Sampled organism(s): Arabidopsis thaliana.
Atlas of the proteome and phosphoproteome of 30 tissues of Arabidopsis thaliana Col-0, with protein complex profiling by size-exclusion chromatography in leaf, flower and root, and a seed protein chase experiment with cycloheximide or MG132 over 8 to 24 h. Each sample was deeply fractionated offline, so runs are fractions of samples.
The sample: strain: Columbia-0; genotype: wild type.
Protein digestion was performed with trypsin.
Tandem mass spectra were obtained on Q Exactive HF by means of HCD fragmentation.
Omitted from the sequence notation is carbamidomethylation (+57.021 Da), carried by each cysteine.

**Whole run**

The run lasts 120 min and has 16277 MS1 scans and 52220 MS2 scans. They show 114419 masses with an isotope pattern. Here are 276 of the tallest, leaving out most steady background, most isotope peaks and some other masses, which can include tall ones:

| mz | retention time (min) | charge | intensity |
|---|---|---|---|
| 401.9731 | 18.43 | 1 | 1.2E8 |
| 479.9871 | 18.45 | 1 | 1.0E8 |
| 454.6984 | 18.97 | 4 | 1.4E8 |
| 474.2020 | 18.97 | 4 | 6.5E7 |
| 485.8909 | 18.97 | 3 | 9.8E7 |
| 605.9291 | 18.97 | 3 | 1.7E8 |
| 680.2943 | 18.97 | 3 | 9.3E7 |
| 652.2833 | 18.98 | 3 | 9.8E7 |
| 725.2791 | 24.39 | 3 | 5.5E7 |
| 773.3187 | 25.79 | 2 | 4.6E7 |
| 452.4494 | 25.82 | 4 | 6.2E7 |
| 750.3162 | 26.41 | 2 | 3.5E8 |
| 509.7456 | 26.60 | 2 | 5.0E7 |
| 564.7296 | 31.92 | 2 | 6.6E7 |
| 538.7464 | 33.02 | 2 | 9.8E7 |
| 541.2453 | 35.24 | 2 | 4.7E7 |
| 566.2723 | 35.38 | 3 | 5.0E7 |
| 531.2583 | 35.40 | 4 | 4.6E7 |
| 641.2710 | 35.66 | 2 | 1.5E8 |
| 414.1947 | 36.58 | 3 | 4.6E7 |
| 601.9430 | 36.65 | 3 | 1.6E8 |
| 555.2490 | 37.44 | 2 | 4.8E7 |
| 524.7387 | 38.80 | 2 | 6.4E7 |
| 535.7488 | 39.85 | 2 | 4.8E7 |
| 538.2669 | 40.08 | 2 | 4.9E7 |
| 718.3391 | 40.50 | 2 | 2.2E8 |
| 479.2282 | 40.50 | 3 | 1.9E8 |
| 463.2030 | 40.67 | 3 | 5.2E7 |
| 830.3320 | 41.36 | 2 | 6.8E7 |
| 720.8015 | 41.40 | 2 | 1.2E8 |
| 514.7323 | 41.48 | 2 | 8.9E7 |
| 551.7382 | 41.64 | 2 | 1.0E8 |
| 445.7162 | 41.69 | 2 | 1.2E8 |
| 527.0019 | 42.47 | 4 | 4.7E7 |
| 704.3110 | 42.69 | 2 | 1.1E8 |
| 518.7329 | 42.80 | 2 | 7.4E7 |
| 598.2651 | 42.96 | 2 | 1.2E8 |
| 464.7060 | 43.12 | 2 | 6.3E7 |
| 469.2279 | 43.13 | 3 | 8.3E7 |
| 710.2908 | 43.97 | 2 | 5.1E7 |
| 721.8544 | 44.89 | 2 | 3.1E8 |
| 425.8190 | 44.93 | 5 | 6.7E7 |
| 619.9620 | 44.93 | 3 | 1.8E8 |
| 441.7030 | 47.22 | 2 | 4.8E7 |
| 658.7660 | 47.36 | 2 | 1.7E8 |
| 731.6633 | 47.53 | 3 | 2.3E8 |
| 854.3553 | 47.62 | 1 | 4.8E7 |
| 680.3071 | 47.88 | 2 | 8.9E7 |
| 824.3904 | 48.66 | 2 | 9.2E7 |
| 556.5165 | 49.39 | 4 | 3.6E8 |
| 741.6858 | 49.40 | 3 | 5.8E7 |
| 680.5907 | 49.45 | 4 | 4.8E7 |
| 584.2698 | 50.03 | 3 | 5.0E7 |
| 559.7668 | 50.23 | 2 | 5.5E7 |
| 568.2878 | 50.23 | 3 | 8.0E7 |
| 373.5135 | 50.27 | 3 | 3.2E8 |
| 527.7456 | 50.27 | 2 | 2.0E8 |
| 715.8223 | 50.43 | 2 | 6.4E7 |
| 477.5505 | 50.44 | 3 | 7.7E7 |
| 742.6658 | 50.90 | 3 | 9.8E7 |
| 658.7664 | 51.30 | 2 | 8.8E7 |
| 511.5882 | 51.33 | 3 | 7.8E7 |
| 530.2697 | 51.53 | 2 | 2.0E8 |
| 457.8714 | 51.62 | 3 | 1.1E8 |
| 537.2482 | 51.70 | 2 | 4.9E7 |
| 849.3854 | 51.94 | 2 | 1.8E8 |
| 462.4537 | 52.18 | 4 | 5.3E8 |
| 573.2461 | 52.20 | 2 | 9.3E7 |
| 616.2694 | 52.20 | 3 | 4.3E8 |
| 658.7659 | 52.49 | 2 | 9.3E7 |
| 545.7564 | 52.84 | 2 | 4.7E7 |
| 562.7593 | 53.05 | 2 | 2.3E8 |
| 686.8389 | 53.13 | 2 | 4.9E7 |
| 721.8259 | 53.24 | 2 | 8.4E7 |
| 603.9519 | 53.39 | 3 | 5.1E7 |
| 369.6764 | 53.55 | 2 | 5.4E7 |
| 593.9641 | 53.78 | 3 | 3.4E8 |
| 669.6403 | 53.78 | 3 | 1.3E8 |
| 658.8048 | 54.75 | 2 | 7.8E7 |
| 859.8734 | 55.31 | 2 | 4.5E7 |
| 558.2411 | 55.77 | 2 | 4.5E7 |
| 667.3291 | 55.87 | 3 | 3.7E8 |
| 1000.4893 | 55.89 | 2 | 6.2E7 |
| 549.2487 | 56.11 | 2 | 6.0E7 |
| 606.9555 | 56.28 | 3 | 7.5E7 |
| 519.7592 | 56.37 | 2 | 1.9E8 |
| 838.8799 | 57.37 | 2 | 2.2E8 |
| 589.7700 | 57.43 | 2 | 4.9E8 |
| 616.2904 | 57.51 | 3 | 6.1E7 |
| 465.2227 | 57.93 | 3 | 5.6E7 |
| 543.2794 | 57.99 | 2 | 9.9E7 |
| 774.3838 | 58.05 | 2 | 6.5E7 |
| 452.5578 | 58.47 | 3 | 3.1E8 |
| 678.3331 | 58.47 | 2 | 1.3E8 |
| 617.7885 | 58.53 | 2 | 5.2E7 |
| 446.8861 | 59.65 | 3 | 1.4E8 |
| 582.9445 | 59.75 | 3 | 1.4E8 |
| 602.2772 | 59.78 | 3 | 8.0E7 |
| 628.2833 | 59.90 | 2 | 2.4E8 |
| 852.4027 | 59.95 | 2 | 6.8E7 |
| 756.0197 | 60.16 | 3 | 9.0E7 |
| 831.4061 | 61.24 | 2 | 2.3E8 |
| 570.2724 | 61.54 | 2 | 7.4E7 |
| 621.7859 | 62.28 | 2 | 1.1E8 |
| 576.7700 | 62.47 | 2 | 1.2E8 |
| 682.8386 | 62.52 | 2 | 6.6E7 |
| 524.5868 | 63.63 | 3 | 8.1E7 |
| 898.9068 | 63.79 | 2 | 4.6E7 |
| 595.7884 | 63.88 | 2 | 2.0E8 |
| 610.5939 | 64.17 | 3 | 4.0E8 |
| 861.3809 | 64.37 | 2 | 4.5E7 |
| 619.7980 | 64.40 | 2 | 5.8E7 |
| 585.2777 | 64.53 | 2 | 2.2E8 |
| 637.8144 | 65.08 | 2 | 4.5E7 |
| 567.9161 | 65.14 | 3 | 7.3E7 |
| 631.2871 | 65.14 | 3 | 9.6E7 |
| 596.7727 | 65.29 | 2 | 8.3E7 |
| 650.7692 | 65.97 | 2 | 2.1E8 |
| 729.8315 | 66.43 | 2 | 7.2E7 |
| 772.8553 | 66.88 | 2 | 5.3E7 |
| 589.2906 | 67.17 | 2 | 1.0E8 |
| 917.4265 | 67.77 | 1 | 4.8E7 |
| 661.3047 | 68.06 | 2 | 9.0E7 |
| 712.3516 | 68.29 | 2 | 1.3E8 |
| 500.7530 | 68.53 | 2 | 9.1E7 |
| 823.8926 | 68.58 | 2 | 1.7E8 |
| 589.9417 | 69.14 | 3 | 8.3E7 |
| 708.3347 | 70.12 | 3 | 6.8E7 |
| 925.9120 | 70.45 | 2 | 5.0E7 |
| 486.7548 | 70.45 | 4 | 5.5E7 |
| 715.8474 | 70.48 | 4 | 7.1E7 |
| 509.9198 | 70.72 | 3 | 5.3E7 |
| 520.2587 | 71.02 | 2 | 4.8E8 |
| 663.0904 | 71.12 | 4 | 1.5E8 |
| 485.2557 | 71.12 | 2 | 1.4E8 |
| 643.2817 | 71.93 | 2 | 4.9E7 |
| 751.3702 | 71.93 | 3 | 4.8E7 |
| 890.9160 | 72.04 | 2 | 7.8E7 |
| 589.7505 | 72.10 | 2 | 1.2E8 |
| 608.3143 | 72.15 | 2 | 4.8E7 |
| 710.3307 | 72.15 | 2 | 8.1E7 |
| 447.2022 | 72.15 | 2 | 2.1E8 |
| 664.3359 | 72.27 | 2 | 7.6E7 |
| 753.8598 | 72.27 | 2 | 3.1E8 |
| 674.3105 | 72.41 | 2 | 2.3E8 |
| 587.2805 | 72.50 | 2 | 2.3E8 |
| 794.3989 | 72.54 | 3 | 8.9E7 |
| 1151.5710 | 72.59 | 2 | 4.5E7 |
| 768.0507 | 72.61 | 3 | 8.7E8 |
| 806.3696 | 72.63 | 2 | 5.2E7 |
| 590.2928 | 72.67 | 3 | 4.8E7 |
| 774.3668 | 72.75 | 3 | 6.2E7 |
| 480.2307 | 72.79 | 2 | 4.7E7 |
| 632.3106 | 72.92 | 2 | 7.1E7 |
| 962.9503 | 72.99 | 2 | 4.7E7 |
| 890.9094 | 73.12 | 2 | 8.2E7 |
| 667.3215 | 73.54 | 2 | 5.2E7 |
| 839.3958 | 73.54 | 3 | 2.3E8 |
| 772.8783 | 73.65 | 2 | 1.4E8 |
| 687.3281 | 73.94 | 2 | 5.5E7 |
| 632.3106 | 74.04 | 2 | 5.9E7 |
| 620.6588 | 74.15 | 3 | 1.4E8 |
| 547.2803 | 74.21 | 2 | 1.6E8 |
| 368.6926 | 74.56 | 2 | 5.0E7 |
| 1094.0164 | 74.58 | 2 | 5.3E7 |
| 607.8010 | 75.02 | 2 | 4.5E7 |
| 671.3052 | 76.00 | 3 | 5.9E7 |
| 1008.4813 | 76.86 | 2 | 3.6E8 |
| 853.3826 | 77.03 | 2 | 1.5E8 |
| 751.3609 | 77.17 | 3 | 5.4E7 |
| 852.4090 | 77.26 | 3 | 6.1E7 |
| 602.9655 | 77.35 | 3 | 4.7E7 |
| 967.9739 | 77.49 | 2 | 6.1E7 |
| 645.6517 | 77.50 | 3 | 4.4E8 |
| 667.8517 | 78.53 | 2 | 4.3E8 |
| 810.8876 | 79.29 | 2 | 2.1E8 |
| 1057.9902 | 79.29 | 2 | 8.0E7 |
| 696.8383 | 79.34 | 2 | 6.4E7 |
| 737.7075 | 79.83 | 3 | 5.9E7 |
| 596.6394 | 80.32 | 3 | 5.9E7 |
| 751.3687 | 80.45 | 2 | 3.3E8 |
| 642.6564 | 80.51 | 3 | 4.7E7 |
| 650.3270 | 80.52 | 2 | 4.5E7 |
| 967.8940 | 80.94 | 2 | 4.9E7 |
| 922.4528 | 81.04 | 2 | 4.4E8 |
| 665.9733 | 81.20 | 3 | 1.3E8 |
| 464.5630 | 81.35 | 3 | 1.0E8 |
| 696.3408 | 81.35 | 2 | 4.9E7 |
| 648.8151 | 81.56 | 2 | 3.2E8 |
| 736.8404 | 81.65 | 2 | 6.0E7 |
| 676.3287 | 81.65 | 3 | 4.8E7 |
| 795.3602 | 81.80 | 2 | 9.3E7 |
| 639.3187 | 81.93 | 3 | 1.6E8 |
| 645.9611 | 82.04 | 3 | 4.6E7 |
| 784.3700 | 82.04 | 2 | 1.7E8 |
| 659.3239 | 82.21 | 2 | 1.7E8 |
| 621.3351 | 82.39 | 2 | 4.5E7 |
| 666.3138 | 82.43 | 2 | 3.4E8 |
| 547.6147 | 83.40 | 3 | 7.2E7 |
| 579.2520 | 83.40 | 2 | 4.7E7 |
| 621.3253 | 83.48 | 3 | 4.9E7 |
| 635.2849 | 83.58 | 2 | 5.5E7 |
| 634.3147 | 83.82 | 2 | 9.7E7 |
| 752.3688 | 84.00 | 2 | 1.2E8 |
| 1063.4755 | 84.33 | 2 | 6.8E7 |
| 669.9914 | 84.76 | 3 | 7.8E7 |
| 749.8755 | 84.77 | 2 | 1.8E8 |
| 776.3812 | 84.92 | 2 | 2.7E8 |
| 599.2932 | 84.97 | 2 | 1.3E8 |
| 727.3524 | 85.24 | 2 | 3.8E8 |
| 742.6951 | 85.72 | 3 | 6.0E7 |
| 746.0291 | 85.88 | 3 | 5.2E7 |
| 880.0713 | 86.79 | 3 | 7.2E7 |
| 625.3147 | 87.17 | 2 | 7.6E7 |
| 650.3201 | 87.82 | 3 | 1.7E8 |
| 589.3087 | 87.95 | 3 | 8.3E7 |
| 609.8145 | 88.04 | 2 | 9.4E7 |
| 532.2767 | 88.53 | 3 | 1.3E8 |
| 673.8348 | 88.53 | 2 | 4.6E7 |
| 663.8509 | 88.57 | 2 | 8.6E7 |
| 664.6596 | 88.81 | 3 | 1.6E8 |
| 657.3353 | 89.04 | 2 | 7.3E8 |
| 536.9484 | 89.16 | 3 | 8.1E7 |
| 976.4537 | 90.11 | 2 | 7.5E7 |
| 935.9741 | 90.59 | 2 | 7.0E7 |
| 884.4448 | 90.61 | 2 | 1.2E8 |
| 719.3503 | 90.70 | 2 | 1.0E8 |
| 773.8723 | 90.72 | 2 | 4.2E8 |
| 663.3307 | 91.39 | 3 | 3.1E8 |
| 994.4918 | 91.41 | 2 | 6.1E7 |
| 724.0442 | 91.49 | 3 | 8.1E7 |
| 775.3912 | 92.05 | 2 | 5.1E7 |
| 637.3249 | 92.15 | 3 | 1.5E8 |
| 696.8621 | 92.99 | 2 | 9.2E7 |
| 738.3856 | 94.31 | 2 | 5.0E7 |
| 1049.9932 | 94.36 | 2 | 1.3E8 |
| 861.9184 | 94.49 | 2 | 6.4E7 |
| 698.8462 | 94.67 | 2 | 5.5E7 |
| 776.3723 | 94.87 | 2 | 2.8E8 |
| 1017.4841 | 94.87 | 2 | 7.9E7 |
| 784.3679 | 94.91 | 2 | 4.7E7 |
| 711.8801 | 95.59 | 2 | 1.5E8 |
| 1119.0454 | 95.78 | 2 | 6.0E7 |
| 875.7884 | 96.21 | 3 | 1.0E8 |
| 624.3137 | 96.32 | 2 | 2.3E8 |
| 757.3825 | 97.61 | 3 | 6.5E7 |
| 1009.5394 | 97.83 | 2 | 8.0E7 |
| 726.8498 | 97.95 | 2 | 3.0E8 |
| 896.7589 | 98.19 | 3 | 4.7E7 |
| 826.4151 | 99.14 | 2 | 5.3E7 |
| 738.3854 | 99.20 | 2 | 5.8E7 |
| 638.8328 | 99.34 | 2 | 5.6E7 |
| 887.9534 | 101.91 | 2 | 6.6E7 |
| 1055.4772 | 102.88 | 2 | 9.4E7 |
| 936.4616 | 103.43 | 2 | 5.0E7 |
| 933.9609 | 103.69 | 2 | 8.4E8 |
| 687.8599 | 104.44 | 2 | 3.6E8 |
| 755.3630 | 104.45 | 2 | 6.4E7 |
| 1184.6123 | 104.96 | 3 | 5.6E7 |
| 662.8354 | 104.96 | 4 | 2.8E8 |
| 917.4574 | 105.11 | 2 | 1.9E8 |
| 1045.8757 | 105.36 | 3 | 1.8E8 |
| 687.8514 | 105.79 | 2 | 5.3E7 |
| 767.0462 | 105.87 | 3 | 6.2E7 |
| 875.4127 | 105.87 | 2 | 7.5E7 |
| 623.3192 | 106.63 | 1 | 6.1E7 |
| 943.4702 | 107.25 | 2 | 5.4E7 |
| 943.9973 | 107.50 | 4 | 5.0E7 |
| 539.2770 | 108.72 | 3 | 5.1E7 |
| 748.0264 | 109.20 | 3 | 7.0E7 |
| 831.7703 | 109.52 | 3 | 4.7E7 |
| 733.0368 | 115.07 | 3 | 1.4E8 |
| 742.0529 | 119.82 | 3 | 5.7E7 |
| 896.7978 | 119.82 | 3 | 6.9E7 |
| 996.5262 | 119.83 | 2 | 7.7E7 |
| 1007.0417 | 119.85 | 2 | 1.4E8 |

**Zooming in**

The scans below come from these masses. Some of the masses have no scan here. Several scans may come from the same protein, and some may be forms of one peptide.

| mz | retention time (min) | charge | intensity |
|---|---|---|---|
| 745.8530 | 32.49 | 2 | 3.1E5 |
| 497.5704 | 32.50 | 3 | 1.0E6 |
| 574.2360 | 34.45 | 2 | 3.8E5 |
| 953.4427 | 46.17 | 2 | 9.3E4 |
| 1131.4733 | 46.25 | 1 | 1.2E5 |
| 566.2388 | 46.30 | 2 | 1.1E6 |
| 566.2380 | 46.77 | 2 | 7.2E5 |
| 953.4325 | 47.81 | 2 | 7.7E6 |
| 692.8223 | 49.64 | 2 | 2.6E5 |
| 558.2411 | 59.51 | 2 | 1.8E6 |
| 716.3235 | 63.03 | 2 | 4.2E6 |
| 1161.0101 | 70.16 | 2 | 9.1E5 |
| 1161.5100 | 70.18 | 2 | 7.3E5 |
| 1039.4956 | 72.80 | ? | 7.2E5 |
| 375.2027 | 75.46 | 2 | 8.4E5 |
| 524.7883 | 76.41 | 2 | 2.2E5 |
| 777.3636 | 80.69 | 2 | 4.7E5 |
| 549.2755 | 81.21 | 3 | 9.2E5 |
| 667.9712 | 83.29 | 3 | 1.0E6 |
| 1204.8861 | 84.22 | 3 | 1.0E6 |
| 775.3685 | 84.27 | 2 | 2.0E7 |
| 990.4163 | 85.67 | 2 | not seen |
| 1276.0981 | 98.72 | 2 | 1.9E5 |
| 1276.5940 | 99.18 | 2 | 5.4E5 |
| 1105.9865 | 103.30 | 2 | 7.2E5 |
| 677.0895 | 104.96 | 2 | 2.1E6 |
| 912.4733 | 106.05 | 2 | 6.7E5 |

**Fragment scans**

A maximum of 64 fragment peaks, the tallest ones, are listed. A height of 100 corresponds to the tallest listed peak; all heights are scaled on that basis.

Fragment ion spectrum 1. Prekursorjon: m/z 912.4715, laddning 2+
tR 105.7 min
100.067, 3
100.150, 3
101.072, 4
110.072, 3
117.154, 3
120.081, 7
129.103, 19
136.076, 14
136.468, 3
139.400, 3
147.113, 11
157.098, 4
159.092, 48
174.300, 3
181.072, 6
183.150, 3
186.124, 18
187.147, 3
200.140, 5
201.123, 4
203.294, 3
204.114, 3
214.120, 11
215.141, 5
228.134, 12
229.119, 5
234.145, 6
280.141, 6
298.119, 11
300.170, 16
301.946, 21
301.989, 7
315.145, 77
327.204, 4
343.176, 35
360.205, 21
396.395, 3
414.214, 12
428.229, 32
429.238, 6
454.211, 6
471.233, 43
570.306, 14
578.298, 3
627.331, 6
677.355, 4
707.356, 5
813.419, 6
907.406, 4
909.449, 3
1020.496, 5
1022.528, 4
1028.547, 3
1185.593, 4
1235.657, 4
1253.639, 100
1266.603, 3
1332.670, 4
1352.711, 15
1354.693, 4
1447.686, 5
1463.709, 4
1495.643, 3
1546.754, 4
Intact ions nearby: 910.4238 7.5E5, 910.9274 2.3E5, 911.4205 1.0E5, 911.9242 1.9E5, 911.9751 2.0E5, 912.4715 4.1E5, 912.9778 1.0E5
Assignments: -
Proposed peptides: no confident match

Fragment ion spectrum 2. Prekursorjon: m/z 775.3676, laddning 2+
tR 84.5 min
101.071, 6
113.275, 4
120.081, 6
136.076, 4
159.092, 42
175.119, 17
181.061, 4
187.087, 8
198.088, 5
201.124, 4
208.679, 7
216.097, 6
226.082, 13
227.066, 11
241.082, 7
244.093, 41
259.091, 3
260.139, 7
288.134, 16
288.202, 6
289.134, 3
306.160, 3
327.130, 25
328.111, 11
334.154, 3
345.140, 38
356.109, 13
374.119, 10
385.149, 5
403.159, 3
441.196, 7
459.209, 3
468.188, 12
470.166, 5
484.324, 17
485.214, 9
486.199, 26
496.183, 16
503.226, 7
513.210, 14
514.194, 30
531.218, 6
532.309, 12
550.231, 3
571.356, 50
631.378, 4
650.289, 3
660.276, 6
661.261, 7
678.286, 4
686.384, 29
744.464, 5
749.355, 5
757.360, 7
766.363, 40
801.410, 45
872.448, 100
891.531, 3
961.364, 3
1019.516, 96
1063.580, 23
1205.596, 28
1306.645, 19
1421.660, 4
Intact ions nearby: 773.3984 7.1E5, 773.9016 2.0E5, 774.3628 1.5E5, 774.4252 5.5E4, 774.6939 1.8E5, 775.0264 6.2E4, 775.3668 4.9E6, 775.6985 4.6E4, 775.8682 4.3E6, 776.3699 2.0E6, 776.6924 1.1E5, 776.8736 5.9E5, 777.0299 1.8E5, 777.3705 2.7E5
Assignments:
  101.07 a1+
  120.08 imm(F)
  159.09 imm(W)
  175.12 y1+
  216.10 a2+
  226.08 b2-H2O+
  227.07 b2-NH3+
  244.09 b2+
  260.14 int. TW-CO
  288.13 int. TW
  288.20 y2+
  306.16 int. WF-CO
  327.13 b3-H2O+
  328.11 b3-NH3+
  334.15 int. WF
  345.14 b3+
  385.15 int. DTW-H2O
  403.16 int. DTW
  484.32 y4+
  503.23 a4+
  513.21 b4-H2O+
  514.19 b4-NH3+
  531.22 b4+
  550.23 int. DTWF
  571.36 y5+
  650.29 a5+
  660.28 b5-H2O+
  661.26 b5-NH3+
  678.29 b5+
  686.38 y6+
  766.36 precursor-H2O++
  801.41 y7+
  872.45 y8+
  961.36 b8-H2O+
  1019.52 y9+
  1205.60 y10+
  1306.65 y11+
  1421.66 y12+
Proposed peptides:
* QDTWFADDSPVIR: confident
From: Pectin acetylesterase 12 (PAE12, Q9SFF6)

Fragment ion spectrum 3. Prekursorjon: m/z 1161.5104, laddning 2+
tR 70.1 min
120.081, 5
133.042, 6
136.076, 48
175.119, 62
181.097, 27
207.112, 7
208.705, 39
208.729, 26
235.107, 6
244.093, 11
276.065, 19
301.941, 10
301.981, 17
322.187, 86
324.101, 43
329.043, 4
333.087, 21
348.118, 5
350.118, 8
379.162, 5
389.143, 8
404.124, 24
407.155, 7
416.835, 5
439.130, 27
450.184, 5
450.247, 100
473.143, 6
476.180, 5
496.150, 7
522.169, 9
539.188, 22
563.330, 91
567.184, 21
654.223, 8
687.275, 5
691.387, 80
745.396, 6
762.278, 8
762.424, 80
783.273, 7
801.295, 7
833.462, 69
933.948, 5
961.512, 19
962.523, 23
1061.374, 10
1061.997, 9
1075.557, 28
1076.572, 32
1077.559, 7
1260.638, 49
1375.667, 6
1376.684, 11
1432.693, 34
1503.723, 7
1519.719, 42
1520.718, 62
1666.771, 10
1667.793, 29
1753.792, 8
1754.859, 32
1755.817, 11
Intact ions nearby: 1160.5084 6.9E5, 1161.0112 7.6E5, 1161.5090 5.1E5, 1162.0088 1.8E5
Assignments:
  120.08 imm(F)
  133.04 imm(C(cam))
  136.08 imm(Y)
  175.12 y1+
  207.11 int. SF-CO
  235.11 int. SF
  244.09 int. DGA
  276.07 int. CD
  322.19 y2+
  324.10 b2+
  333.09 int. CDG
  379.16 int. SFSG
  404.12 int. CDGA
  407.16 int. FSGD
  439.13 b3+
  450.25 y3+
  496.15 b4+
  539.19 a5+
  563.33 y4+
  567.18 b5+
  654.22 b6+
  691.39 y5+
  745.40 y6-NH3+
  762.42 y6+
  783.27 b7-H2O+
  801.30 b7+
  833.46 y7+
  961.51 y8+
  962.52 y8+ iso1
  1075.56 y9+
  1260.64 y11+
  1375.67 y12+
  1432.69 y13+
  1519.72 y14+
  1520.72 y14+ iso1
  1666.77 y15+
Proposed peptides:
* YCDGASFSGDGQNQAAQLQFR isolated at M+2: confident
From: Pectin acetylesterase 12 (PAE12, Q9SFF6)

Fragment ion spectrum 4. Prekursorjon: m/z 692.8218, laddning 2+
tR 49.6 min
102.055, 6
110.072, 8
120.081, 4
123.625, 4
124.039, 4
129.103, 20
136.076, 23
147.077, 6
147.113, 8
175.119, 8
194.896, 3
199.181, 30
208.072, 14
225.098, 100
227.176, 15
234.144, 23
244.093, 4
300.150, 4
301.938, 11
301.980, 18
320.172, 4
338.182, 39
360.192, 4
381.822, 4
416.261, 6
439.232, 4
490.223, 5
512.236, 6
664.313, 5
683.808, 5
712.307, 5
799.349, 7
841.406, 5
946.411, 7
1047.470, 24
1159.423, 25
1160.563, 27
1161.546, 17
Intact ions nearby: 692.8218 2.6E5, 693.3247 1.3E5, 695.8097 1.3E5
Assignments:
  102.06 imm(E)
  110.07 imm(H)
  120.08 imm(F)
  129.10 y1-H2O+
  136.08 imm(Y)
  147.11 y1+
  225.10 b2+
  234.14 y2+
  320.17 b3-H2O+
  338.18 b3+
  439.23 b4+
  512.24 y4+
  683.81 precursor-H2O++
  712.31 y6+
  799.35 y7+
  946.41 y8+
  1047.47 y9+
  1160.56 y10+
Proposed peptides:
* SHITFSAEYDSK: confident
From: Mitochondrial outer membrane protein porin 4 (VDAC4, Q9FKM2)

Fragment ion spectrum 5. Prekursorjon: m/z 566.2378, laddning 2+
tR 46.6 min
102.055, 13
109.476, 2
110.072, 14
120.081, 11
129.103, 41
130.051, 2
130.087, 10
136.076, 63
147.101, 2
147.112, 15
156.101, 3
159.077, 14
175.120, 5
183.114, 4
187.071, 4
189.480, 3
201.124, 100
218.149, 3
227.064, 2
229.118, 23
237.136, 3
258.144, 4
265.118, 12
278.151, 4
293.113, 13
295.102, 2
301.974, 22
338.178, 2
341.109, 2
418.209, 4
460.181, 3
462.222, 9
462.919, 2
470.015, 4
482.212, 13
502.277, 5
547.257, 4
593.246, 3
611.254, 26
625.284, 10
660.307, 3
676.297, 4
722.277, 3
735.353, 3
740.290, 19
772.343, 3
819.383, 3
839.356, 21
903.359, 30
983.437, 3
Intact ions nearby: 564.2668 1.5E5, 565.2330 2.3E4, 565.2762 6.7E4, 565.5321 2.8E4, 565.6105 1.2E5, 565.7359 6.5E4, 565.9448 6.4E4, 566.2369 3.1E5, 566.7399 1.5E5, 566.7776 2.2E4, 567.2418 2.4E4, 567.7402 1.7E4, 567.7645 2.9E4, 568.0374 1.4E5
Assignments:
  102.06 imm(E)
  129.10 y1-H2O+
  130.09 y1-NH3+
  136.08 imm(Y)
  147.11 y1+
  159.08 int. EG-CO
  187.07 int. EG
  201.12 a2+
  229.12 b2+
  265.12 int. YE-CO
  278.15 y2+
  293.11 int. YE
  418.21 y4-CH4SO+
  482.21 y4+
  547.26 y5-CH4SO+
  593.25 y5-H2O+
  611.25 y5+
  676.30 y6-CH4SO+
  722.28 y6-H2O+
  740.29 y6+
  839.36 y7-CH4SO+
  903.36 y7+
Proposed peptides:
* DIYEEGM[Oxidation]MK: probable
* DIYEEGMM[Oxidation]K: unlikely
The site of the modification is ambiguous.
From: Uncharacterized protein (At5g28740, A0A178ULT4)

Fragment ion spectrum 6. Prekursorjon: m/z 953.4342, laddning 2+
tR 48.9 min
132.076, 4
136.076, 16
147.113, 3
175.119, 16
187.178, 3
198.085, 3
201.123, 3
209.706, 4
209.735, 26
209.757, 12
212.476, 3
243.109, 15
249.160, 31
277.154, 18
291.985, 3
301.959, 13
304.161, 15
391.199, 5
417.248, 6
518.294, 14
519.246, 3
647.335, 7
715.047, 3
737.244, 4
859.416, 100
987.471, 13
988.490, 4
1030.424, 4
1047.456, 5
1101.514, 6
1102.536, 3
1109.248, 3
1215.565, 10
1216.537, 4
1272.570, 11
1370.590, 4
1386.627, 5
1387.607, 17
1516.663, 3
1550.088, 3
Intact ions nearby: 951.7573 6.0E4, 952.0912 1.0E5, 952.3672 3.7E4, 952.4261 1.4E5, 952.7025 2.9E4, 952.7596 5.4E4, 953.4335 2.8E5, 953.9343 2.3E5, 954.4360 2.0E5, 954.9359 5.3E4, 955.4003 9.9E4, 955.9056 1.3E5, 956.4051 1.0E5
Assignments:
  136.08 imm(Y)
  175.12 y1+
  243.11 int. NQ
  249.16 a2+
  277.15 b2+
  304.16 y2+
  391.20 b3+
  417.25 y3+
  518.29 y4+
  519.25 b4+
  647.34 y5+
  859.42 y7+
  987.47 y8+
  1030.42 b9-NH3+
  1047.46 b9+
  1101.51 y9+
  1215.57 y10+
  1272.57 y11+
  1370.59 y12-NH3+
  1387.61 y12+
Proposed peptides:
* LYNQN[Deamidated]GNNQPDETLER: probable
From: Peroxidase 9 (PER9, Q96512)

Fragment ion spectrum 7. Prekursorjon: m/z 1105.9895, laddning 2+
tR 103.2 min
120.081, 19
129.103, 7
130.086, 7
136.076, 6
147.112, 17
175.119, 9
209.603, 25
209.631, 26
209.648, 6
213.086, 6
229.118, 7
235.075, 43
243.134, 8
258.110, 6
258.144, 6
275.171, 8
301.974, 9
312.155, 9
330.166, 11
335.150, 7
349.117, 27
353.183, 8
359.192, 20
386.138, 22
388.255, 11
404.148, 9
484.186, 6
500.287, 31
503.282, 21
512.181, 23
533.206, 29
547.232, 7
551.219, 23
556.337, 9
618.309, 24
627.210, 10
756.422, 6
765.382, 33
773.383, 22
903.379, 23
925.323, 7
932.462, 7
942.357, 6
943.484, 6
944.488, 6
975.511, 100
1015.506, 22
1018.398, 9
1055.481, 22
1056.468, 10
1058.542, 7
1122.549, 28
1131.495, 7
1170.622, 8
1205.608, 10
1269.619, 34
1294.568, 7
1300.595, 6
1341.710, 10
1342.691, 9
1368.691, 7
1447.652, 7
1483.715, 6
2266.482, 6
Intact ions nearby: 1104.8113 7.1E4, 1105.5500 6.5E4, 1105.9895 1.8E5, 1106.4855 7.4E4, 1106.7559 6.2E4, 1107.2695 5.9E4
Assignments:
  120.08 imm(F)
  129.10 y1-H2O+
  130.09 y1-NH3+
  136.08 imm(Y)
  147.11 y1+
  229.12 int. DI
  235.08 b2+
  258.14 y2-NH3+
  275.17 y2+
  349.12 b3+
  388.26 y3+
  484.19 a4+
  503.28 y4+
  512.18 b4+
  618.31 y5+
  627.21 b5+
  765.38 y6+
  925.32 b8-NH3+
  942.36 b8+
  975.51 y8+
  1122.55 y9+
  1269.62 y10+
  1368.69 y11+
  1483.72 y12+
Proposed peptides:
* M[Oxidation]SNYDTDVFM[Oxidation]PIFDDIQK: confident
From: Alanine--tRNA ligase (ALATS, P36428)

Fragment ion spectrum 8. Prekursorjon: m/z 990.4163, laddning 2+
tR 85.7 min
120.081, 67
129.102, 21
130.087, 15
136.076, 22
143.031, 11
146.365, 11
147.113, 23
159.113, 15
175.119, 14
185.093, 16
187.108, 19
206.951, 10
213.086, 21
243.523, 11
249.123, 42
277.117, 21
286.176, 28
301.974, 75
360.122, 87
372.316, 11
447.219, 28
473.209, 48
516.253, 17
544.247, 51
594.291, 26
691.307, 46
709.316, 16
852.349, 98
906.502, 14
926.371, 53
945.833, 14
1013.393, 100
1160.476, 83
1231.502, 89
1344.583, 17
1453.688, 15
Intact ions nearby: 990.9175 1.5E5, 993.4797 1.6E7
Assignments:
  120.08 imm(F)
  129.10 y1-H2O+
  130.09 y1-NH3+
  147.11 y1+
  185.09 int. PD-CO
  213.09 int. PD
  249.12 a2+
  277.12 b2+
  360.12 int. PDM[Oxidation]
  447.22 y5+
  473.21 int. PDM[Oxidation]L
  544.25 int. PDM[Oxidation]LA
  594.29 y6+
  691.31 y7-H2O+
  709.32 y7+
  852.35 y16++
  926.37 y9+
  1013.39 y10+
  1160.48 y11+
  1231.50 y12+
  1344.58 y13+
Proposed peptides:
* FEPDM[Oxidation]LAFSGCDFGGGEK: confident
From: O-fucosyltransferase 29 (OFUT29, Q8LPF8)

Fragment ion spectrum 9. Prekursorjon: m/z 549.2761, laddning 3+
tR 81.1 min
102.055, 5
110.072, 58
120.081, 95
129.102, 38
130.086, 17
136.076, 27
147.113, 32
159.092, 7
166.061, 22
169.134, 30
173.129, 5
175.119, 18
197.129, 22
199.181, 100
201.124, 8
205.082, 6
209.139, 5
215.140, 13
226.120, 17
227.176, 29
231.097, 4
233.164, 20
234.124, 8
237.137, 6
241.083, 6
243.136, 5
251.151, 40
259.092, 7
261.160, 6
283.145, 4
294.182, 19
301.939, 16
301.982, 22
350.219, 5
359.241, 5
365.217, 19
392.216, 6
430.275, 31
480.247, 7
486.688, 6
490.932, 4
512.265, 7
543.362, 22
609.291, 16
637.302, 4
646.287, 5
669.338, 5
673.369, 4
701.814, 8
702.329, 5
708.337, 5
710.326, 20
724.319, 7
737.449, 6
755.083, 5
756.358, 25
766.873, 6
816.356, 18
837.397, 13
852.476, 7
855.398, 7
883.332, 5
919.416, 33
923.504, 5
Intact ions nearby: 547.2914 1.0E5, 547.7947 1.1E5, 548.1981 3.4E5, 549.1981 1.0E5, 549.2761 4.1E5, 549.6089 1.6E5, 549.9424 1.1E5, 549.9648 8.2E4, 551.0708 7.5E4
Assignments:
  102.06 imm(E)
  120.08 imm(F)
  129.10 y1-H2O+
  130.09 y1-NH3+
  136.08 imm(Y)
  147.11 y1+
  199.18 a2+
  215.14 int. LE-CO
  227.18 b2+
  231.10 int. EE-CO
  241.08 int. EE-H2O
  243.14 int. LE
  259.09 int. EE
  294.18 y2+
  365.22 y3+
  480.25 y4+
  609.29 y5+
  701.81 y11-NH3++
  710.33 y11++
  756.36 y6+
  766.87 y12++
  919.42 y7+
Proposed peptides:
* LLEENKYFEDAFK: confident
From: Uncharacterized protein (At5g28740, A0A178ULT4)

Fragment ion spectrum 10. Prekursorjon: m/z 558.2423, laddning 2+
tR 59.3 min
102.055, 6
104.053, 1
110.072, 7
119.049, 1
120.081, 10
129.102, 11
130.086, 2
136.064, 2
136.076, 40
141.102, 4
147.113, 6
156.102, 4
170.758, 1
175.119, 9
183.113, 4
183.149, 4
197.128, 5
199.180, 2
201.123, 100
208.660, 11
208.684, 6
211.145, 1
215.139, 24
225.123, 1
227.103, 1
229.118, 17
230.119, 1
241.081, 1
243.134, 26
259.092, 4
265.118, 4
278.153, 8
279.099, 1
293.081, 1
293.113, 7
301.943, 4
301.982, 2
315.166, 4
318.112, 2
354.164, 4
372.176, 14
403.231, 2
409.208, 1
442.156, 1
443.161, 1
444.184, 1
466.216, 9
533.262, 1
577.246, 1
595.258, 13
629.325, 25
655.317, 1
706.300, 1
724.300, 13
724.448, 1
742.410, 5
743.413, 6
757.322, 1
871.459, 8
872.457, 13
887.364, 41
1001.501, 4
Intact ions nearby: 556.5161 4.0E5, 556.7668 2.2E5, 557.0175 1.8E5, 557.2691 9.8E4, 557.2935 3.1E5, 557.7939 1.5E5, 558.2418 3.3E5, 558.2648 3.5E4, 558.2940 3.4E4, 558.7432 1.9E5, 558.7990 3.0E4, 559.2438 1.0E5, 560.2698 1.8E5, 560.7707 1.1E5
Compared with scan 5, this peptide measures about 15.99 Da lighter. The peaks in common include that scan's b2+, y1+ and y2+. Moved by the same mass: scan 5's y4+ to 466.22, y5+ to 595.26, y6+ to 724.30, y7+ to 887.36.
Assignments:
  102.06 imm(E)
  104.05 imm(M)
  129.10 y1-H2O+
  130.09 y1-NH3+
  136.08 imm(Y)
  147.11 y1+
  201.12 a2+
  229.12 b2+
  230.12 b2+ iso1
  241.08 int. EE-H2O
  259.09 int. EE
  265.12 int. YE-CO
  278.15 y2+
  293.11 int. YE
  318.11 int. EGM
  444.18 y7++
  466.22 y4+
  577.25 y5-H2O+
  595.26 y5+
  724.30 y6+
  887.36 y7+
Proposed peptides:
* DIYEEGMMK: confident
From: Uncharacterized protein (At5g28740, A0A178ULT4)
Likely also present: LEELPEVER (2+), giving y1+ 175.12, b2+ 243.13, b3+ 372.18, y3+ 403.23, y5+ 629.33, y6+ 742.41

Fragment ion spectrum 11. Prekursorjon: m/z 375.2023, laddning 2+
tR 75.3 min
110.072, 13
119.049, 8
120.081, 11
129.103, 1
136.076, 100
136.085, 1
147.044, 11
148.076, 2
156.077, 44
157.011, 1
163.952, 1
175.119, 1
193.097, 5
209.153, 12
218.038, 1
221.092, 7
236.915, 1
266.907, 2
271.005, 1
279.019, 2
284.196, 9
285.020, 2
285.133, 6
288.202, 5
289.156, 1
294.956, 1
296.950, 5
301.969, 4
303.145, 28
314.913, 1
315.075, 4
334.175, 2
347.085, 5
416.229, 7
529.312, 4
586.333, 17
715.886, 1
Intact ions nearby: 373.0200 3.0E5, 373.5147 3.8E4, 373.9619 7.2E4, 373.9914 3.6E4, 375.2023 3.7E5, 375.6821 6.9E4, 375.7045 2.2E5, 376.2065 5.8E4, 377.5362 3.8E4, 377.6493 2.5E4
Assignments:
  136.08 imm(Y)
  175.12 y1+
  193.10 a2+
  221.09 b2+
  334.18 b3+
  416.23 y4+
  529.31 y5+
  586.33 y6+
Proposed peptides:
* YGISPGR: possible
From: F28C11.9 (Q9LQD1), if the peptide is right

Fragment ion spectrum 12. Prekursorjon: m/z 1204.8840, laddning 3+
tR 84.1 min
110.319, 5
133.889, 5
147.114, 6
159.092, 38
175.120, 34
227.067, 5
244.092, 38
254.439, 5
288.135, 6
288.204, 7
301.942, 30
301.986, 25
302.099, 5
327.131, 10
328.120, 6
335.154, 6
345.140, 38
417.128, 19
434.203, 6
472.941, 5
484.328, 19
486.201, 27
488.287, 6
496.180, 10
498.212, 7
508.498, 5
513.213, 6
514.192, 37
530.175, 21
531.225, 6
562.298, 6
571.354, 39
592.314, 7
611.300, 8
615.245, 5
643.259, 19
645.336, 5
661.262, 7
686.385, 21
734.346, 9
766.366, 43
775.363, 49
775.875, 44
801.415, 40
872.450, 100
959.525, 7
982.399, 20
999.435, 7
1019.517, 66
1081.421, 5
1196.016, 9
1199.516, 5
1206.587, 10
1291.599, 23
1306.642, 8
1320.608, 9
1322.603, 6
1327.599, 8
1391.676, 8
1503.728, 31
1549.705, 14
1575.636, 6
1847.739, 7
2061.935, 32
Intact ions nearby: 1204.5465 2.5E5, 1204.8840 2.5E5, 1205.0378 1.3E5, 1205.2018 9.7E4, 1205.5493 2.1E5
Against scan 2, this peptide measures about 2062.91 Da heavier. Recurring here: scan 2's y2+, y4+, y5+, y6+, y7+, y8+, y9+ and y11+.
Assignments:
  159.09 imm(W)
  175.12 y1+
  244.09 int. QD
  288.14 int. TW
  288.20 y2+
  302.10 int. ADD
  327.13 int. QDT-H2O
  345.14 int. QDT
  484.33 y4+
  488.29 int. LFIN
  531.23 int. QDTW
  571.35 y5+
  686.39 y6+
  766.37 y13-H2O++
  775.36 y13++
  801.42 y7+
  872.45 y8+
  1019.52 y9+
  1196.02 b20-NH3++
  1306.64 y11+
  1549.71 y13+
Proposed peptides:
* QNGLFINSCFAHCQTERQDTWFADDSPVIR: probable
From: Pectin acetylesterase 12 (PAE12, Q9SFF6)

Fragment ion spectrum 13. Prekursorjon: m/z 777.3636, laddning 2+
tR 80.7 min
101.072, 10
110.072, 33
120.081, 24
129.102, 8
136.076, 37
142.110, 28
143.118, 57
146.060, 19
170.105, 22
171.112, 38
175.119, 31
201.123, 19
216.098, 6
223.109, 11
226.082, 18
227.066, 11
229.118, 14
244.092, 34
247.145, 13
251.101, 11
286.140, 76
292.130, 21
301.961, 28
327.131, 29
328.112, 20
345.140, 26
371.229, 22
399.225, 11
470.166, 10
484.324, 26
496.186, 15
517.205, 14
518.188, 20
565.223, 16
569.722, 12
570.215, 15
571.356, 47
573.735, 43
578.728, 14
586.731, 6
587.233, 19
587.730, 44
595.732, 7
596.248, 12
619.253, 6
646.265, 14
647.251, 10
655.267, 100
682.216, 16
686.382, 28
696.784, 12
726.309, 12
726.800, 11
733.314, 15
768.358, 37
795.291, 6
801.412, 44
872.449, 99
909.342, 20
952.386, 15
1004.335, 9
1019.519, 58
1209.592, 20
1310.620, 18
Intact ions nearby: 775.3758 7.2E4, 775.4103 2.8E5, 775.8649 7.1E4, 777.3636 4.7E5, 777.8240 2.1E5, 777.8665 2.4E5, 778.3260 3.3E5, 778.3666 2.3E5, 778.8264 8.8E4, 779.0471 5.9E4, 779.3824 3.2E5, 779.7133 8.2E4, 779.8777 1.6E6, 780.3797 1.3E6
Against scan 2, the neutral mass is about 3.99 Da heavier. The peaks in common include that scan's b3+, y1+, y4+, y5+, y6+, y7+, y8+ and y9+. Shifted by that mass: that scan's y10+ to 1209.59, y11+ to 1310.62.
Assignments:
  101.07 a1+
  120.08 imm(F)
  175.12 y1+
  216.10 a2+
  226.08 b2-H2O+
  227.07 b2-NH3+
  244.09 b2+
  292.13 int. TW[Trp->Kynurenin]
  327.13 b3-H2O+
  328.11 b3-NH3+
  345.14 b3+
  484.32 y4+
  517.21 b4-H2O+
  518.19 b4-NH3+
  571.36 y5+
  686.38 y6+
  768.36 precursor-H2O++
  801.41 y7+
  872.45 y8+
  1019.52 y9+
  1209.59 y10+
  1310.62 y11+
Proposed peptides:
* QDTW[Trp->Kynurenin]FADDSPVIR: probable
From: Pectin acetylesterase 12 (PAE12, Q9SFF6)

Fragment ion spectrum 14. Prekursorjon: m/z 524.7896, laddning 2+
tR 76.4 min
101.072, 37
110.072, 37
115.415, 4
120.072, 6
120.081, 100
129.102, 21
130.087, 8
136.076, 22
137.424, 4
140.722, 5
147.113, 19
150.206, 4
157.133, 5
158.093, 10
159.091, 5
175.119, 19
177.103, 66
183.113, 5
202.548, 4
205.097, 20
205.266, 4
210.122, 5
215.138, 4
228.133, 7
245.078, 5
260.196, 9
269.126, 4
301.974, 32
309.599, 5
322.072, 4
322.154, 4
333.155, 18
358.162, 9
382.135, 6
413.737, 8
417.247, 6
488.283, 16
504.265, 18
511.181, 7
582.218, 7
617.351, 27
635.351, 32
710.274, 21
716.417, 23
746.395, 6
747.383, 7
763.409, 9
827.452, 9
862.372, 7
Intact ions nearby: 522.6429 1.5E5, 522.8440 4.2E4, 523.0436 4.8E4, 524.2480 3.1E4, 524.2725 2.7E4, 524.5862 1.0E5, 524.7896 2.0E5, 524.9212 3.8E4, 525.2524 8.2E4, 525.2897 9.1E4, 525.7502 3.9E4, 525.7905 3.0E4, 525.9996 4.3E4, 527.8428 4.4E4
Assignments:
  101.07 imm(Q)
  120.08 imm(F)
  129.10 y1-H2O+
  130.09 y1-NH3+
  147.11 y1+
  177.10 a2+
  205.10 b2+
  228.13 int. QV
  260.20 y2+
  333.16 b3+
  358.16 int. IDE
  413.74 y7-H2O++
  504.27 y4+
  617.35 y5+
  716.42 y6+
  827.45 y7-NH3+
Proposed peptides:
* GFQVIDEIK: probable
From: Peroxidase 9 (PER9, Q96512)
Likely also present: DEHEAQVQFALER (3+), giving y1+ 175.12, b2+ 245.08, b3+ 382.14, y3+ 417.25, y4+ 488.28, b4+ 511.18, b5+ 582.22, y5+ 635.35, b6+ 710.27, y6+ 763.41

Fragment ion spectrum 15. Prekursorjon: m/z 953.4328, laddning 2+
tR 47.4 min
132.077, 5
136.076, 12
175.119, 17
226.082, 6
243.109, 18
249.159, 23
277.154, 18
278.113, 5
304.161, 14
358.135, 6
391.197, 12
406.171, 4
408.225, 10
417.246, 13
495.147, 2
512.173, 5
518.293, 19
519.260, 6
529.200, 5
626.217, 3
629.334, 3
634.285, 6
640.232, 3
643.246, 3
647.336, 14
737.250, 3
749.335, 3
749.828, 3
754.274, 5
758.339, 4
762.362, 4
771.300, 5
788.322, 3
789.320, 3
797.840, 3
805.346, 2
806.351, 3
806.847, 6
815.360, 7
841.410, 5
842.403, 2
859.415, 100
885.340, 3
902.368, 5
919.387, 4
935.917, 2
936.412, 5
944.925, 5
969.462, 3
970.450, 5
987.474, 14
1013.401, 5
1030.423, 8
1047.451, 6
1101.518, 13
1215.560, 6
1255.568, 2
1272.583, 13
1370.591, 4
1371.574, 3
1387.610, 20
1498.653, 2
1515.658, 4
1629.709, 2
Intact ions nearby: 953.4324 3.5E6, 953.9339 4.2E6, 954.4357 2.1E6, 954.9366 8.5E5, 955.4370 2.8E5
Same precursor as scan 6, but 2 min earlier. Recurring here: scan 6's y4+, y5+, y7+, y8+, y9+, y10+, y11+ and y12+.
Assignments:
  136.08 imm(Y)
  175.12 y1+
  243.11 int. NQ
  249.16 a2+
  277.15 b2+
  278.11 int. YN
  304.16 y2+
  358.14 int. NQN[Deamidated]
  391.20 b3+
  406.17 int. YNQ
  417.25 y3+
  518.29 y4+
  519.26 b4+
  634.29 b5+
  647.34 y5+
  749.34 y13-H2O++
  749.83 y13-NH3++
  758.34 y13++
  762.36 y6+
  788.32 b7-NH3+
  805.35 b7+
  806.35 y14-H2O++
  806.85 y14-NH3++
  815.36 y14++
  841.41 y7-H2O+
  859.42 y7+
  902.37 b8-NH3+
  919.39 b8+
  944.93 precursor-NH3++
  969.46 y8-H2O+
  970.45 y8-NH3+
  987.47 y8+
  1030.42 b9-NH3+
  1047.45 b9+
  1101.52 y9+
  1215.56 y10+
  1272.58 y11+
  1370.59 y12-NH3+
  1387.61 y12+
  1498.65 y13-NH3+
  1515.66 y13+
  1629.71 y14+
Proposed peptides:
* LYNQN[Deamidated]GNNQPDETLER: confident
From: Peroxidase 9 (PER9, Q96512)

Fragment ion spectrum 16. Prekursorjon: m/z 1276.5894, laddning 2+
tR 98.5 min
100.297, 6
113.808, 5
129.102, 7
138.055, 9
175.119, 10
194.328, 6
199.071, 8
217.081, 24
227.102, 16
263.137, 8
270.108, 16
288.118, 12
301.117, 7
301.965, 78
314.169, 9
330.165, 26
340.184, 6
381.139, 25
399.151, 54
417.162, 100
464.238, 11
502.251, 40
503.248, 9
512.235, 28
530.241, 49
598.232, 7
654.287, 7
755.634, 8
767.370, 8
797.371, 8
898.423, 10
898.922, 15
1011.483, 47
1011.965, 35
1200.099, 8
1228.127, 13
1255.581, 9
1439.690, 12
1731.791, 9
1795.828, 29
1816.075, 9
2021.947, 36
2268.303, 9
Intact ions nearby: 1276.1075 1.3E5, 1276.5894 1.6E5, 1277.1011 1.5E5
Assignments:
  129.10 y1-H2O+
  199.07 int. SE-H2O
  217.08 int. SE
  227.10 int. PE
  270.11 b3-H2O+
  288.12 b3+
  314.17 int. ALE
  330.17 int. SEI
  340.18 int. EIP
  399.15 b4-H2O+
  417.16 b4+
  464.24 y4+
  502.25 a5+
  512.24 b5-H2O+
  530.24 b5+
  654.29 int. PEPCVA
  797.37 y7+
  898.42 y16++
  898.92 y16++ iso1
  1011.48 y18++
  1255.58 y11+
  1439.69 y13+
  1795.83 y16+
  2021.95 y18+
Proposed peptides:
* EASEIPEPCVALETDISM[Oxidation]VSTEK isolated at M+1: probable
From: Chloroplast protein FOR GROWTH AND FERTILITY 1 (CGF1, Q94A99)

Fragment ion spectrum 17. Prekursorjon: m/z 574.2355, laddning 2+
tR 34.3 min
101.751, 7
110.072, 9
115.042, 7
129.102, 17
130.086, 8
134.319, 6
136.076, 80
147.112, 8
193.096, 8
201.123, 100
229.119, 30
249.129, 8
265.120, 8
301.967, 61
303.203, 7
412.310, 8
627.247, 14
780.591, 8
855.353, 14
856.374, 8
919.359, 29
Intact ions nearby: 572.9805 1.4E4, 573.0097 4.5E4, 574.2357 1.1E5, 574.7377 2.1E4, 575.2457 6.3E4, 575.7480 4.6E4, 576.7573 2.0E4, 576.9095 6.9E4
Compared with scan 5, this peptide measures about 16.00 Da heavier. Shared peaks include scan 5's b2+ and y1+. Shifted by that mass: that scan's y5+ to 627.25, y7+ to 919.36.
Assignments:
  129.10 y1-H2O+
  130.09 y1-NH3+
  136.08 imm(Y)
  147.11 y1+
  201.12 a2+
  229.12 b2+
  627.25 y5+
  855.35 y7-CH4SO+
  919.36 y7+
Proposed peptides:
* DIYEEGM[Oxidation]M[Oxidation]K: probable
From: Uncharacterized protein (At5g28740, A0A178ULT4)

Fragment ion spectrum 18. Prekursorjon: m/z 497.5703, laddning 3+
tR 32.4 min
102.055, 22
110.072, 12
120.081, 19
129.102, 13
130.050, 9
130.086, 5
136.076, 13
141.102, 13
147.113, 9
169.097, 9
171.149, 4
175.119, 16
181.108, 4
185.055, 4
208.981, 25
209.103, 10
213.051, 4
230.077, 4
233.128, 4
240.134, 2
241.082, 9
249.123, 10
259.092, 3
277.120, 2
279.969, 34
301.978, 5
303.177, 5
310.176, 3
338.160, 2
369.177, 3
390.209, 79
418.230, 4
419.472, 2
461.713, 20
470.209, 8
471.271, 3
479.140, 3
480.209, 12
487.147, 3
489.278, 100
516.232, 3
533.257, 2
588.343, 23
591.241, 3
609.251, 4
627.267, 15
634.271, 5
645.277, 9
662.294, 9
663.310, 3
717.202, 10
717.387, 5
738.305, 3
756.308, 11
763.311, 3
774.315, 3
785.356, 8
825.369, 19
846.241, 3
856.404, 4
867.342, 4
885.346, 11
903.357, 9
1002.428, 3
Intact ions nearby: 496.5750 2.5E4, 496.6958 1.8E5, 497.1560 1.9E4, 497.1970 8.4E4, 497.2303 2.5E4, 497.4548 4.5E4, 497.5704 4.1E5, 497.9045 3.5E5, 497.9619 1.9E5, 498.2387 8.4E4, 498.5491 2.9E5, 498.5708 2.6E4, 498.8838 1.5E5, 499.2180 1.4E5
Assignments:
  102.06 a1+
  175.12 y1+
  241.08 b2-H2O+
  259.09 b2+
  303.18 y2+
  369.18 b3-H2O+
  390.21 y3+
  471.27 y4-H2O+
  489.28 y4+
  516.23 b4+
  588.34 y5+
  627.27 b5-H2O+
  645.28 b5+
  717.39 y6+
  756.31 b6-H2O+
  774.32 b6+
  885.35 b7-H2O+
  903.36 b7+
  1002.43 b8+
Proposed peptides:
* EEKEEEEVVSQR: confident
From: RCC1-like domain-containing protein (C24_LOCUS15817, A0A5S9XLA6)

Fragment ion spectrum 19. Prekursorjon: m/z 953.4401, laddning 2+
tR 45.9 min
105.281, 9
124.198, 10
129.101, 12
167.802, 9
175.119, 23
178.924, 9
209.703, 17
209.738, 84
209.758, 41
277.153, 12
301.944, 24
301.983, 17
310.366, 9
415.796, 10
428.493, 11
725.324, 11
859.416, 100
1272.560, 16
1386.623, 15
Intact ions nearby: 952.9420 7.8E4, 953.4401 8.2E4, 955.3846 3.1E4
Assignments:
  175.12 y1+
  277.15 b2+
  859.42 y7+
  1386.62 y12+
Proposed peptides:
* LYNQNGNNQPDETLER isolated at M+1: probable
From: Peroxidase 9 (PER9, Q96512)

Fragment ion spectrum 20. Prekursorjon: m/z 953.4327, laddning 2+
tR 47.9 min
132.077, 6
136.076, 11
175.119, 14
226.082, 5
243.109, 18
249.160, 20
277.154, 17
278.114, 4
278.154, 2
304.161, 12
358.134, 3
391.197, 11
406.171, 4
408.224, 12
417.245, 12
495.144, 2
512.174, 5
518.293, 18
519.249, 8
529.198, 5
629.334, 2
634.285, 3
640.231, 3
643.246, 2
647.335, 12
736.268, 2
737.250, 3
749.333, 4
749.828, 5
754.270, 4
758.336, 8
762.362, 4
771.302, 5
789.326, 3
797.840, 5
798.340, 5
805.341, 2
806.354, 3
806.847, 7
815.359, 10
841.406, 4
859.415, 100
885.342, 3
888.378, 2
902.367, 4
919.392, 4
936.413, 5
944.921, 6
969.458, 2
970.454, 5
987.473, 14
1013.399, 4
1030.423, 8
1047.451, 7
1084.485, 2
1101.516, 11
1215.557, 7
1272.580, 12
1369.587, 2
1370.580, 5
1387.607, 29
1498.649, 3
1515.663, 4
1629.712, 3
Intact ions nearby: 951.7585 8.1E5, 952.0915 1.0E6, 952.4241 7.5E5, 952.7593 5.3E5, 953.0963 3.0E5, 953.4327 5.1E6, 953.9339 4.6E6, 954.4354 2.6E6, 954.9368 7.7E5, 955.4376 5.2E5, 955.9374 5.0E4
The same precursor as scan 15. Shared peaks include that scan's y9+, y10+, y11+, y12+, y13+, y13++, y14+ and y14++.
Assignments:
  136.08 imm(Y)
  175.12 y1+
  243.11 int. NQ
  249.16 a2+
  277.15 b2+
  278.11 int. YN
  304.16 y2+
  358.13 int. NQN[Deamidated]
  391.20 b3+
  406.17 int. YNQ
  417.25 y3+
  518.29 y4+
  634.29 b5+
  647.34 y5+
  749.33 y13-H2O++
  749.83 y13-NH3++
  758.34 y13++
  762.36 y6+
  805.34 b7+
  806.35 y14-H2O++
  806.85 y14-NH3++
  815.36 y14++
  841.41 y7-H2O+
  859.42 y7+
  888.38 y15-NH3++
  902.37 b8-NH3+
  919.39 b8+
  944.92 precursor-NH3++
  969.46 y8-H2O+
  970.45 y8-NH3+
  987.47 y8+
  1030.42 b9-NH3+
  1047.45 b9+
  1084.49 y9-NH3+
  1101.52 y9+
  1215.56 y10+
  1272.58 y11+
  1369.59 y12-H2O+
  1387.61 y12+
  1498.65 y13-NH3+
  1515.66 y13+
  1629.71 y14+
Proposed peptides:
* LYNQN[Deamidated]GNNQPDETLER: confident
From: Peroxidase 9 (PER9, Q96512)

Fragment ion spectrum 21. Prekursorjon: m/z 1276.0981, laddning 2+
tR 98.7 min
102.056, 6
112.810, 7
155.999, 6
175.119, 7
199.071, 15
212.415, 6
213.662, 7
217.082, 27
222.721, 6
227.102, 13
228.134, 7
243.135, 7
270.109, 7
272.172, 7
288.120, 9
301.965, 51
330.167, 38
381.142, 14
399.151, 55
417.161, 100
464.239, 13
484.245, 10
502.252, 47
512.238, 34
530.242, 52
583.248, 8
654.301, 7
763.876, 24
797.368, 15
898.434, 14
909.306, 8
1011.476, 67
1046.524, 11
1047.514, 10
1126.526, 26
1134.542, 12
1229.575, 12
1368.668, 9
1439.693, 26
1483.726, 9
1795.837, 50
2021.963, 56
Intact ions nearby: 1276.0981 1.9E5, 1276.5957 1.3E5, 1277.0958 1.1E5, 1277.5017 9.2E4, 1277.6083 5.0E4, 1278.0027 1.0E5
Assignments:
  102.06 a1+
  199.07 int. SE-H2O
  217.08 int. SE
  227.10 int. PE
  243.14 int. EI
  270.11 b3-H2O+
  288.12 b3+
  330.17 int. SEI
  399.15 b4-H2O+
  417.16 b4+
  464.24 y4+
  502.25 a5+
  512.24 b5-H2O+
  530.24 b5+
  797.37 y7+
  898.43 y16++
  1011.48 y18++
  1126.53 y10+
  1368.67 y12+
  1439.69 y13+
  1795.84 y16+
  2021.96 y18+
Proposed peptides:
* EASEIPEPCVALETDISM[Oxidation]VSTEK: probable
From: Chloroplast protein FOR GROWTH AND FERTILITY 1 (CGF1, Q94A99)

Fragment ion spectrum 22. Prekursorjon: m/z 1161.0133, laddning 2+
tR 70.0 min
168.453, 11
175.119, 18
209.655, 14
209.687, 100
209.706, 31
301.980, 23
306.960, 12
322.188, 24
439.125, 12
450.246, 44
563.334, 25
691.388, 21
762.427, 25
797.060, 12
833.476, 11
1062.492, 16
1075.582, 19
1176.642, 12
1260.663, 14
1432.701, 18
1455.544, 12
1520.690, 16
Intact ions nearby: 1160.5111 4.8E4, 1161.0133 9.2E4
Assignments:
  175.12 y1+
  322.19 y2+
  439.13 b3+
  450.25 y3+
  563.33 y4+
  691.39 y5+
  762.43 y6+
  833.48 y7+
  1075.58 y9+
  1260.66 y11+
  1432.70 y13+
Proposed peptides:
* YCDGASFSGDGQNQAAQLQFR isolated at M+1: confident
From: Pectin acetylesterase 12 (PAE12, Q9SFF6)

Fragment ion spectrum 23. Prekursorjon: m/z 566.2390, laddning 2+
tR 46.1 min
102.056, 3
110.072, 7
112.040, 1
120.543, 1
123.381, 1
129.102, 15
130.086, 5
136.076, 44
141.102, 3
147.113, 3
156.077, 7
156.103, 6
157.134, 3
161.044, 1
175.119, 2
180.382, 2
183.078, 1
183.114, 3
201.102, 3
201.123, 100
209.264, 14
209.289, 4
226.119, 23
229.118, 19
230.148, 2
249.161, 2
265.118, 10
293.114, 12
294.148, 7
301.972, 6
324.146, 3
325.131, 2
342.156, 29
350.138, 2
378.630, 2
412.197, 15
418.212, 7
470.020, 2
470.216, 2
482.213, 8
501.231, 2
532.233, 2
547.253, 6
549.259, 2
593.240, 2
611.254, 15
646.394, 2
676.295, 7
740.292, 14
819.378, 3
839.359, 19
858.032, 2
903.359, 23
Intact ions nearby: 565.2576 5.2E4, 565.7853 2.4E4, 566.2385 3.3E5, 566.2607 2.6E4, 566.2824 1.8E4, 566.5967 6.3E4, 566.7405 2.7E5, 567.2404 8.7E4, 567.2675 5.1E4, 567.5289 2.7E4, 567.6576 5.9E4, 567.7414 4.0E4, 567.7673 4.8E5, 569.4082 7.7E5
The same precursor as scan 5. A modification may sit on another residue here, which would move the fragments between the two sites. The peaks in common include scan 5's b2+, y1+, y4+, y5+, y6+ and y7+.
Assignments:
  102.06 imm(E)
  129.10 y1-H2O+
  130.09 y1-NH3+
  136.08 imm(Y)
  147.11 y1+
  201.12 a2+
  229.12 b2+
  230.15 y2-CH4SO+
  265.12 int. YE-CO
  293.11 int. YE
  294.15 y2+
  418.21 y4-CH4SO+
  482.21 y4+
  547.25 y5-CH4SO+
  593.24 y5-H2O+
  611.25 y5+
  676.30 y6-CH4SO+
  740.29 y6+
  839.36 y7-CH4SO+
  903.36 y7+
Proposed peptides:
* DIYEEGMM[Oxidation]K: probable
From: Uncharacterized protein (At5g28740, A0A178ULT4)

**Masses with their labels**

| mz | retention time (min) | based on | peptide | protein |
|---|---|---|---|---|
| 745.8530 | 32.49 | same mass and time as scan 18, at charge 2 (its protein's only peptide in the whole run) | EEKEEEEVVSQR | RCC1-like domain-containing protein (A0A5S9XLA6) (rests on one peptide) |
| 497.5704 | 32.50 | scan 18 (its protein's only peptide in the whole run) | EEKEEEEVVSQR | RCC1-like domain-containing protein (A0A5S9XLA6) (rests on one peptide) |
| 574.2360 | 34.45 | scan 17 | DIYEEGM[Oxidation]M[Oxidation]K | Uncharacterized protein (A0A178ULT4) |
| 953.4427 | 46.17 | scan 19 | LYNQNGNNQPDETLER isolated at M+1 | PER9 |
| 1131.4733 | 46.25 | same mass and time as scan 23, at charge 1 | DIYEEGMM[Oxidation]K | Uncharacterized protein (A0A178ULT4) |
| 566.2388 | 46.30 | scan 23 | DIYEEGMM[Oxidation]K | Uncharacterized protein (A0A178ULT4) |
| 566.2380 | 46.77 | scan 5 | DIYEEGM[Oxidation]MK (site uncertain) | Uncharacterized protein (A0A178ULT4) |
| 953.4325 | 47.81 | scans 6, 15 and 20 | LYNQN[Deamidated]GNNQPDETLER | PER9 |
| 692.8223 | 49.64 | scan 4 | SHITFSAEYDSK | VDAC4 |
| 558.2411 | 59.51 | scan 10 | DIYEEGMMK | Uncharacterized protein (A0A178ULT4) |
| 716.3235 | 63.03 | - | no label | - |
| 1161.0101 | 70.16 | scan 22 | YCDGASFSGDGQNQAAQLQFR isolated at M+1 | PAE12 |
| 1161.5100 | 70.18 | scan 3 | YCDGASFSGDGQNQAAQLQFR isolated at M+2 | PAE12 |
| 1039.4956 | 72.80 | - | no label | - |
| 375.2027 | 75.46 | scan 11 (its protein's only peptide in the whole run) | YGISPGR (uncertain) | F28C11.9 (Q9LQD1), if the peptide is right (rests on one peptide) |
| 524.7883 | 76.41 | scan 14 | GFQVIDEIK | PER9 |
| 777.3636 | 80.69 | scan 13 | QDTW[Trp->Kynurenin]FADDSPVIR | PAE12 |
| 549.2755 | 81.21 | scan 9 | LLEENKYFEDAFK | Uncharacterized protein (A0A178ULT4) |
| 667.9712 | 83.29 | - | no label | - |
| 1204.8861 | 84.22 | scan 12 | QNGLFINSCFAHCQTERQDTWFADDSPVIR | PAE12 |
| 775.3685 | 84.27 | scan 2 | QDTWFADDSPVIR | PAE12 |
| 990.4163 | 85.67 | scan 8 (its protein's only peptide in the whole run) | FEPDM[Oxidation]LAFSGCDFGGGEK | OFUT29 (rests on one peptide) |
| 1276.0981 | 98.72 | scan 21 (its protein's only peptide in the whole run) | EASEIPEPCVALETDISM[Oxidation]VSTEK | CGF1 (rests on one peptide) |
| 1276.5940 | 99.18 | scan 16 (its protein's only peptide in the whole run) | EASEIPEPCVALETDISM[Oxidation]VSTEK isolated at M+1 | CGF1 (rests on one peptide) |
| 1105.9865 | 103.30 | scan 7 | M[Oxidation]SNYDTDVFM[Oxidation]PIFDDIQK | ALATS |
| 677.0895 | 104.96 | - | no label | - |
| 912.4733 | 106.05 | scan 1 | no label | - |

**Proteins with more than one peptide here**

- Scans 2, 3, 12, 13 and 22: 3 peptides of Pectin acetylesterase 12 (PAE12, Q9SFF6). These scans cover residues 148-168 and 349-378 of its 415 residues.
- Scans 5, 9, 10, 17 and 23: 2 peptides of Uncharacterized protein (At5g28740, A0A178ULT4). These scans cover residues 270-278 and 558-570 of its 917 residues.
- Scans 6, 14, 15, 19 and 20: 2 peptides of Peroxidase 9 (PER9, Q96512). These scans cover residues 119-127 and 226-241 of its 346 residues.